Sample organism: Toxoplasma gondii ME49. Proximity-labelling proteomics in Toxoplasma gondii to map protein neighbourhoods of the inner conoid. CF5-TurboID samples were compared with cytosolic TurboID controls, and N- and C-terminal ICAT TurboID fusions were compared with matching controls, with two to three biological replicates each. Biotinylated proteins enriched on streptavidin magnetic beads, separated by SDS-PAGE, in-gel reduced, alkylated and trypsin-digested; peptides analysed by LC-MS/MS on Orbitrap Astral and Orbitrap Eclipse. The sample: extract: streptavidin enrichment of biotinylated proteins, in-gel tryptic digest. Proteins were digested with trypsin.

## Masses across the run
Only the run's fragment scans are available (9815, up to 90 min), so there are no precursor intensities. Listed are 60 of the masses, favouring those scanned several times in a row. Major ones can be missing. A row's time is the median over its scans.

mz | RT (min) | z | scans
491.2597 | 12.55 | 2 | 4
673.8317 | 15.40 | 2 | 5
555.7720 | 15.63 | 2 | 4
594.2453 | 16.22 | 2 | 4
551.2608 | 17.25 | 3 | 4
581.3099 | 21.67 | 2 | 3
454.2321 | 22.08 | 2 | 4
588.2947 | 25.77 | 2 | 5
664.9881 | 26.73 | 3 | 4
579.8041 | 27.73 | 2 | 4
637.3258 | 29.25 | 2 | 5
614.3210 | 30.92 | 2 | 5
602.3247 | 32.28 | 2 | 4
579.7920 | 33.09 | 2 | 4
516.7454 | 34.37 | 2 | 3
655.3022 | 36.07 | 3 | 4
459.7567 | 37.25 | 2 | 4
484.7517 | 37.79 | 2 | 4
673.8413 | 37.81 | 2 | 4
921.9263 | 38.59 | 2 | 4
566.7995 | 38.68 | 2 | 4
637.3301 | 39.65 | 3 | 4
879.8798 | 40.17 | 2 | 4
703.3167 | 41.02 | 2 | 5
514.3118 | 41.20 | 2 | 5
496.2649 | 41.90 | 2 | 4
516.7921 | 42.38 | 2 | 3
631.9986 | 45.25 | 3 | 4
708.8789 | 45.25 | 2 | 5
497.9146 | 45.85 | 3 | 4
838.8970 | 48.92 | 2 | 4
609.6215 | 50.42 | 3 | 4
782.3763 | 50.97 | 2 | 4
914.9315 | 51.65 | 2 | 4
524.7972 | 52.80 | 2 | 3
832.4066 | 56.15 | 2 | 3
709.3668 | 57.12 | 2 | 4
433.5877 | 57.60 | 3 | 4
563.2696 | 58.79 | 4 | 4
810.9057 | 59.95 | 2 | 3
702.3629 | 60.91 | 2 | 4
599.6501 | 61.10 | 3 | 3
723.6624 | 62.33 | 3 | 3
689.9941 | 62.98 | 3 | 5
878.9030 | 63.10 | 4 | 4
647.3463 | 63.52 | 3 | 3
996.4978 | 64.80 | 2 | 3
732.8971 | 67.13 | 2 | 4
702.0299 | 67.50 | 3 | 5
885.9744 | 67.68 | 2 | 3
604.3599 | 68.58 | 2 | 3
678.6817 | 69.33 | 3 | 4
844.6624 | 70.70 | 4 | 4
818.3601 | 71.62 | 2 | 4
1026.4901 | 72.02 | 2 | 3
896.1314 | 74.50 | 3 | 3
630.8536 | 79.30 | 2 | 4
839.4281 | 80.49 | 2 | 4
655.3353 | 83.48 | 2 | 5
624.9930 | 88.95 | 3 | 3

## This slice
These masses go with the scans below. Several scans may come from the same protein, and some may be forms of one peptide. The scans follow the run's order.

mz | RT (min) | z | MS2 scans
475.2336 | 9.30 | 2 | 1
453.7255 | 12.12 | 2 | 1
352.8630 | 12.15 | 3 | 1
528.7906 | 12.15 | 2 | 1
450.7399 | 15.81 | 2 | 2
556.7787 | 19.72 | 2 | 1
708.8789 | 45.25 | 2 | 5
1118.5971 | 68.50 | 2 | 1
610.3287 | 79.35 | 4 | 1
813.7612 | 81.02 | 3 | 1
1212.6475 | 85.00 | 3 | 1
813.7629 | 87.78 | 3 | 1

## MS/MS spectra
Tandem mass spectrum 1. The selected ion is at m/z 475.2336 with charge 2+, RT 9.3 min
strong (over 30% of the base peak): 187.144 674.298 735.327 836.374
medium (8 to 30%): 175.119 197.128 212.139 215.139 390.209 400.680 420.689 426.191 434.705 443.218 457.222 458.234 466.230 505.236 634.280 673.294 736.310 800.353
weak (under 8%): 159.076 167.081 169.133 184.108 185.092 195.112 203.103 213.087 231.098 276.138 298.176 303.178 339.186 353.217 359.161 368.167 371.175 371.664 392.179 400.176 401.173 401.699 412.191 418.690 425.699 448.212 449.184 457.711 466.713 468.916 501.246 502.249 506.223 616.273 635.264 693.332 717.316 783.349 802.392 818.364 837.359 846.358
Candidate peptides: {"ITTEDSQR": "99%"}
Peak identities: y1 = 175.119, int. TT-H2O = 185.092, a2 = 187.144, b2-H2O = 197.128, int. TT = 203.103, int. TE-H2O = 213.087, b2 = 215.139, int. TE = 231.098, b3-H2O = 298.176, y2 = 303.178, y6-H2O++ = 359.161, y6++ = 368.167, y3 = 390.209, y7++ = 418.690, parent-H2O++ = 466.230, y4 = 505.236, y5-H2O = 616.273, y5 = 634.280, y6-H2O = 717.316, y6 = 735.327, y7-H2O = 818.364, y7 = 836.374

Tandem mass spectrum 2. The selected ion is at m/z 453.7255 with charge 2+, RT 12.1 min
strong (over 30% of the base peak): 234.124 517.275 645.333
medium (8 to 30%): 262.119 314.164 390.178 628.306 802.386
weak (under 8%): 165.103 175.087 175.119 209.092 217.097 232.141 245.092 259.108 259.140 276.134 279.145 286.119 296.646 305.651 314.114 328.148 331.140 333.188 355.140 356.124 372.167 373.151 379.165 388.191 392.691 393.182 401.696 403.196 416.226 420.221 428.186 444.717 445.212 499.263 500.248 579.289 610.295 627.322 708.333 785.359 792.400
Candidate peptides: {"NFQPSTGR": "99%"}
Peak identities: y1 = 175.119, y2 = 232.141, a2 = 234.124, b2-NH3 = 245.092, y5++ = 259.140, b2 = 262.119, int. FQ = 276.134, y6-H2O++ = 314.164, y3 = 333.188, b3-H2O = 372.167, b3-NH3 = 373.151, y7-NH3++ = 388.191, b3 = 390.178, y4-NH3 = 403.196, y4 = 420.221, parent-H2O++ = 444.717, parent-NH3++ = 445.212, y5-H2O = 499.263, y5-NH3 = 500.248, y5 = 517.275, y6-H2O = 627.322, y6-NH3 = 628.306, y6 = 645.333, y7 = 792.400

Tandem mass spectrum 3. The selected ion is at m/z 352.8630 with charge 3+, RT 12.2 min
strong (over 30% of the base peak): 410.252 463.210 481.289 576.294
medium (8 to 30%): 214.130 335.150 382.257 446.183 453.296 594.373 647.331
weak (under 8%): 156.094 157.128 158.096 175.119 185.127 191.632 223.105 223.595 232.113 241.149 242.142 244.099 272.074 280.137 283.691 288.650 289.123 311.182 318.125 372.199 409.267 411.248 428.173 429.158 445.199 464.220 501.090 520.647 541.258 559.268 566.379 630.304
Candidate peptides: {"RGPVAIQC(cam)R": "99%"}
Peak identities: b3++ = 156.094, y1 = 175.119, int. AI = 185.127, b2 = 214.130, y3-NH3++ = 223.595, b5++ = 241.149, y4-NH3++ = 280.137, y4++ = 288.650, b3 = 311.182, y2-NH3 = 318.125, y2 = 335.150, a4 = 382.257, b4 = 410.252, y3-H2O = 445.199, y3-NH3 = 446.183, a5 = 453.296, y3 = 463.210, b5 = 481.289, y4-NH3 = 559.268, a6 = 566.379, y4 = 576.294, b6 = 594.373, y5-NH3 = 630.304, y5 = 647.331

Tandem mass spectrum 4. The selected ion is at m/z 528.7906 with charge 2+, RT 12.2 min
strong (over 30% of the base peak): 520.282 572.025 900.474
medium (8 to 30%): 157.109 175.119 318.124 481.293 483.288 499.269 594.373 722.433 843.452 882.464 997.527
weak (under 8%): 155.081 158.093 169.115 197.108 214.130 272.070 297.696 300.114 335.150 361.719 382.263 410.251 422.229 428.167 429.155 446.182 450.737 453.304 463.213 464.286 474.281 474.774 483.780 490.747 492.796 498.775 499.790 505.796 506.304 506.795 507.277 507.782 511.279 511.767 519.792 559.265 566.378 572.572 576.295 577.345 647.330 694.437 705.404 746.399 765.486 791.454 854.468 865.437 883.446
The same neutral mass as scan 3, at another charge and at about the same time. Shared peaks include scan 3's b4, b5, b6, y1, y2, y3, y4 and y5.
Candidate peptides: {"RGPVAIQC(cam)R": "99%"}
Peak identities: int. GP = 155.081, y1-H2O = 157.109, y1-NH3 = 158.093, y1 = 175.119, b2 = 214.130, y2-NH3 = 318.124, y2 = 335.150, b7++ = 361.719, b4 = 410.251, y7++ = 422.229, y3-NH3 = 446.182, y8++ = 450.737, y3 = 463.213, b5 = 481.293, parent-NH3++ = 520.282, y4-NH3 = 559.265, a6 = 566.378, y4 = 576.295, b6-NH3 = 577.345, b6 = 594.373, y5 = 647.330, a7 = 694.437, b7-NH3 = 705.404, b7 = 722.433, y6 = 746.399, y7 = 843.452, a8 = 854.468, b8-NH3 = 865.437, b8 = 882.464, y8-NH3 = 883.446, y8 = 900.474

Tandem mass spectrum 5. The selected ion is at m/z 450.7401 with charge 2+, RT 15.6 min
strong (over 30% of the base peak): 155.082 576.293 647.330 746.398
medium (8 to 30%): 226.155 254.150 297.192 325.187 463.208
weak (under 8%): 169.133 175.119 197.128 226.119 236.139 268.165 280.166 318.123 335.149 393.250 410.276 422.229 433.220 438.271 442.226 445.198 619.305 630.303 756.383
Compared with scan 4, the neutral mass is about 156.10 Da lighter. Recurring here: that scan's y1, y2, y3, y4, y5, y6 and y7++. Moved by the same mass: that scan's b4 to 254.150 (b3 here), b5 to 325.187 (b4 here), b6 to 438.271 (b5 here).
Candidate peptides: {"GPVAIQC(cam)R": "99%"}
Peak identities: b2 = 155.082, int. PV-CO = 169.133, y1 = 175.119, int. PV = 197.128, a3 = 226.155, b3-H2O = 236.139, b3 = 254.150, int. PVA = 268.165, a4 = 297.192, y2-NH3 = 318.123, b4 = 325.187, y2 = 335.149, a5 = 410.276, y7++ = 422.229, b5 = 438.271, parent-NH3++ = 442.226, y3-H2O = 445.198, y3 = 463.208, y4 = 576.293, y5-NH3 = 630.303, y5 = 647.330, y6 = 746.398

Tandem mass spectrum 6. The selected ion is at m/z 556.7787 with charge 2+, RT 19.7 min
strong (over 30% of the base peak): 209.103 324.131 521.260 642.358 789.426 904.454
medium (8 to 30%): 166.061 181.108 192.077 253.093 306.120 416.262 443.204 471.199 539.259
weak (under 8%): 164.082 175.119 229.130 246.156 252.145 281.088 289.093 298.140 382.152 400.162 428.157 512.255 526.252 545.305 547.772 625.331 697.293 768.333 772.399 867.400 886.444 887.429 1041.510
Candidate peptides: {"AHDFPEAVAR": "99%"}
Peak identities: y1 = 175.119, a2 = 181.108, b2 = 209.103, y2-NH3 = 229.130, y2 = 246.156, int. HD = 253.093, int. PEA = 298.140, b3-H2O = 306.120, b3 = 324.131, int. HDF = 400.162, y4 = 416.262, a4 = 443.204, b4 = 471.199, y9-H2O++ = 512.255, y9++ = 521.260, y5 = 545.305, parent-H2O++ = 547.772, y6-NH3 = 625.331, y6 = 642.358, b6 = 697.293, b7 = 768.333, y7-NH3 = 772.399, y7 = 789.426, b8 = 867.400, y8-H2O = 886.444, y8-NH3 = 887.429, y8 = 904.454, y9 = 1041.510

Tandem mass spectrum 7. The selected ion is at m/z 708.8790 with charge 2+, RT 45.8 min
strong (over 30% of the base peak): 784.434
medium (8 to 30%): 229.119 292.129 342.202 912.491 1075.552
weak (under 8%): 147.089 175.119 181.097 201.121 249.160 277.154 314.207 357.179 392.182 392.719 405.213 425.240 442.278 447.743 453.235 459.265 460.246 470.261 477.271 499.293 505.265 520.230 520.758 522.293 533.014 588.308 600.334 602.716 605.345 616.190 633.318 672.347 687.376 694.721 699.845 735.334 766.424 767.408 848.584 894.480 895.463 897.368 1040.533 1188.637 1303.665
Candidate peptides: {"IDLYQPSTGPGIR": "99%"}
Peak identities: y1 = 175.119, a2 = 201.121, b2 = 229.119, int. LY-CO = 249.160, int. LY = 277.154, int. YQ = 292.129, a3 = 314.207, b3 = 342.202, int. DLY = 392.182, y8++ = 392.719, int. LYQ = 405.213, y4 = 442.278, y9-H2O++ = 447.743, a4 = 477.271, y5 = 499.293, b4 = 505.265, b5 = 633.318, y7 = 687.376, y8-H2O = 766.424, y8-NH3 = 767.408, y8 = 784.434, y9-H2O = 894.480, y9-NH3 = 895.463, y9 = 912.491, y10 = 1075.552, y11 = 1188.637, y12 = 1303.665

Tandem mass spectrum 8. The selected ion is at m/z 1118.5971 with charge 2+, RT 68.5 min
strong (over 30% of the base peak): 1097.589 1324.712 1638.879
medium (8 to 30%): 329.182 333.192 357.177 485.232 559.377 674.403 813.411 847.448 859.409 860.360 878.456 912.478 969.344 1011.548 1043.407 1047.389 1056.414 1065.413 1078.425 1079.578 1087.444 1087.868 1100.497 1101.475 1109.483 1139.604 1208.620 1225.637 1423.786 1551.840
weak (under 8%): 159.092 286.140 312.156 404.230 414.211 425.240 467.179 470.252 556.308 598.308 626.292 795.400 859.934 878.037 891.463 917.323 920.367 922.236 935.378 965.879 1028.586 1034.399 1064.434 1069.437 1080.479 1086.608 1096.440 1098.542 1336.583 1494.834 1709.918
Candidate peptides: {"LDGAIGASGAVVQPYYDSLLVK": "99%"}
Peak identities: b3 = 286.140, a4 = 329.182, b4 = 357.177, y5 = 559.377, y6 = 674.403, b10-H2O = 795.400, b10 = 813.411, b11 = 912.478, b12 = 1011.548, y9-H2O = 1079.578, y9 = 1097.589, b13 = 1139.604, y10-NH3 = 1208.620, y10 = 1225.637, y11 = 1324.712, y12 = 1423.786, y13 = 1494.834, y14 = 1551.840, y15 = 1638.879, y16 = 1709.918

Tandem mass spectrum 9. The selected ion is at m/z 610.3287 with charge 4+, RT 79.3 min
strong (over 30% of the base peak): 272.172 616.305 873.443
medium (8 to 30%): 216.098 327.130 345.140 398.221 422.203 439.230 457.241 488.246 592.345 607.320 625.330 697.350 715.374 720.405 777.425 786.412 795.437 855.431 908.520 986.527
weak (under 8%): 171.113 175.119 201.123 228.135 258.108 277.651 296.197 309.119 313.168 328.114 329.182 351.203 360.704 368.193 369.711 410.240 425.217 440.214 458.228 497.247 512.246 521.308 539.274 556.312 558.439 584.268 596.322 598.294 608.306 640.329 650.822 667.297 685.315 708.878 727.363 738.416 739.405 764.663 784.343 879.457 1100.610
Candidate peptides: {"QGASLPALGLSQESILSAVQTDPR": "99%"}
Peak identities: int. LG = 171.113, y1 = 175.119, int. SL = 201.123, int. SQ = 216.098, int. VQ = 228.135, int. QE = 258.108, y2 = 272.172, b4-NH3 = 327.130, int. LSQ = 329.182, int. SQE = 345.140, b5-H2O = 439.230, b5-NH3 = 440.214, b5 = 457.241, int. LSQE = 458.228, y4 = 488.246, y5-H2O = 598.294, b7-H2O = 607.320, b7-NH3 = 608.306, y5 = 616.305, b7 = 625.330, y6 = 715.374, b8-H2O = 720.405, b8 = 738.416, b9-H2O = 777.425, y7 = 786.412, b9 = 795.437, y8-H2O = 855.431, y8 = 873.443, b10 = 908.520, y9 = 986.527

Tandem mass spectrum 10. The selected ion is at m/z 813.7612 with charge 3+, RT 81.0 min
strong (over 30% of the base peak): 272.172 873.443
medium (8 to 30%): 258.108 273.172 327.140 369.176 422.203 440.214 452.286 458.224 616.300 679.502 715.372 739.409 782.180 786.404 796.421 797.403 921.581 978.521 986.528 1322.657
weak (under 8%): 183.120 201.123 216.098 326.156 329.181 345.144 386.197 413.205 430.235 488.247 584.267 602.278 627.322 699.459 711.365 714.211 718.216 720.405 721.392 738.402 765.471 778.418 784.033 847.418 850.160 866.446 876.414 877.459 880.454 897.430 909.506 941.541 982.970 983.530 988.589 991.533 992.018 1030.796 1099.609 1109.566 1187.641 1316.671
Compared with scan 9, the neutral mass is about 0.98 Da heavier. The peaks in common include that scan's y2, y4, y5, y6, y7, y8 and y9. Moved by the same mass: scan 9's b5 to 458.224, b8 to 739.409, b9 to 796.421, b10 to 909.506.
Candidate peptides: {"Q(deam)GASLPALGLSQESILSAVQTDPR": "99%"}
Peak identities: int. SL = 201.123, int. SQ = 216.098, b3 = 258.108, y2 = 272.172, int. LSQ = 329.181, b4 = 345.144, b5-H2O = 440.214, int. PALGL = 452.286, b5 = 458.224, y4 = 488.247, y5 = 616.300, y6 = 715.372, b8-H2O = 721.392, b8 = 739.409, b9-H2O = 778.418, y7 = 786.404, b9 = 796.421, y8 = 873.443, b10 = 909.506, b11-H2O = 978.521, y9 = 986.528, y19++ = 991.533, y10 = 1099.609, b14-H2O = 1322.657

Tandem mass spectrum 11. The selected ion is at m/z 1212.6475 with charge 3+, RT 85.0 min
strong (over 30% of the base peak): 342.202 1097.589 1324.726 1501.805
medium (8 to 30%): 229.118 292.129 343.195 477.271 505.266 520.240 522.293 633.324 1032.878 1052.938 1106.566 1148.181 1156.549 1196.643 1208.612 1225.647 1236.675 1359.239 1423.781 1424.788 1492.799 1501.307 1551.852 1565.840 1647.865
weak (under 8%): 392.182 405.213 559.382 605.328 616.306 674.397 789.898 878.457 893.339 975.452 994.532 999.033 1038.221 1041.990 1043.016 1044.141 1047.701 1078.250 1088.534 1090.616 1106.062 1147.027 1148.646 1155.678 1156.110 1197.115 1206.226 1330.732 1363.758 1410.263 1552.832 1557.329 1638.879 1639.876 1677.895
Candidate peptides: {"IDLYQPSTGPGIRLDGAIGASGAVVQPYYDSLLVK via the M+2 peak": "90%"}
Peak identities: b2 = 229.118, int. YQ = 292.129, b3 = 342.202, int. DLY = 392.182, int. LYQ = 405.213, a4 = 477.271, b4 = 505.266, int. DLYQ = 520.240, y5 = 559.382, a5 = 605.328, b5-NH3 = 616.306, b5 = 633.324, y9 = 1097.589, b23++ = 1106.062, b23++ 13C = 1106.566, y23++ = 1196.643, y10-NH3 = 1208.612, y10 = 1225.647, y11 = 1324.726, y12 = 1423.781, y12 13C = 1424.788, y30-NH3++ = 1492.799, y30++ = 1501.307, y30++ 13C = 1501.805, y14 = 1551.852, y15 = 1638.879, y15 13C = 1639.876

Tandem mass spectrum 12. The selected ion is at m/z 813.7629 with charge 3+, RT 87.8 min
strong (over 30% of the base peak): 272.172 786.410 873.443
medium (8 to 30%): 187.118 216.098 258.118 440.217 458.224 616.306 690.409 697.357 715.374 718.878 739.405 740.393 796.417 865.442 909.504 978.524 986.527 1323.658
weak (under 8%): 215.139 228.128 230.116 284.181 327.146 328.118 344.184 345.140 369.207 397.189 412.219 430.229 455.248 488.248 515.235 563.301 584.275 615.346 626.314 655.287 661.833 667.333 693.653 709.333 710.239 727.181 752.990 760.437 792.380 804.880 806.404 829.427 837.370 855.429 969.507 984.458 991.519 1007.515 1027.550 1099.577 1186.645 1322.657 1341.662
The same precursor as scan 10, but 7 min later. The peaks in common include that scan's b10, y2, y4, y5, y6, y7, y8 and y9.
Candidate peptides: {"Q(deam)GASLPALGLSQESILSAVQTDPR": "95%"}
Peak identities: int. SQ = 216.098, a3 = 230.116, y2 = 272.172, b4 = 345.140, a5 = 430.229, b5-H2O = 440.217, b5 = 458.224, y4 = 488.248, y5 = 616.306, b7 = 626.314, y6-H2O = 697.357, y6 = 715.374, b8 = 739.405, y7 = 786.410, b9 = 796.417, y8-H2O = 855.429, y8 = 873.443, b10 = 909.504, y9-NH3 = 969.507, b11-H2O = 978.524, y9 = 986.527, y11 = 1186.645, b14-H2O = 1322.657

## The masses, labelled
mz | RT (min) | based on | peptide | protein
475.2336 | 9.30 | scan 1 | ITTEDSQR | pyruvate carboxylase (S8F846)
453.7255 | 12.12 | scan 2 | NFQPSTGR | pyruvate carboxylase (S8F846)
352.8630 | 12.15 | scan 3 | RGPVAIQC(cam)R | pyruvate carboxylase (S8F846)
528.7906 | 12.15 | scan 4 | RGPVAIQC(cam)R | pyruvate carboxylase (S8F846)
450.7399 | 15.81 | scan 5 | GPVAIQC(cam)R | pyruvate carboxylase (S8F846)
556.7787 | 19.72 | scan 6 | AHDFPEAVAR | pyruvate carboxylase (S8F846)
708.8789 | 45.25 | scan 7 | IDLYQPSTGPGIR | pyruvate carboxylase (S8F846)
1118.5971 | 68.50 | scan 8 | LDGAIGASGAVVQPYYDSLLVK | pyruvate carboxylase (S8F846)
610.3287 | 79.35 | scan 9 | QGASLPALGLSQESILSAVQTDPR | pyruvate carboxylase (S8F846)
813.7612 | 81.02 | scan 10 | Q(deam)GASLPALGLSQESILSAVQTDPR | pyruvate carboxylase (S8F846)
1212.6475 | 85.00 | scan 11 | IDLYQPSTGPGIRLDGAIGASGAVVQPYYDSLLVK via the M+2 peak | pyruvate carboxylase (S8F846)
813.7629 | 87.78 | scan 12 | Q(deam)GASLPALGLSQESILSAVQTDPR | pyruvate carboxylase (S8F846)

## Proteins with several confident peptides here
- Scans 1, 2, 3, 4, 5, 6, 7, 8, 9, 10, 11 and 12: 9 peptides of pyruvate carboxylase (TGME49_284190, S8F846). These scans cover residues 525-548, 552-611 and 616-625 of its 1391 residues.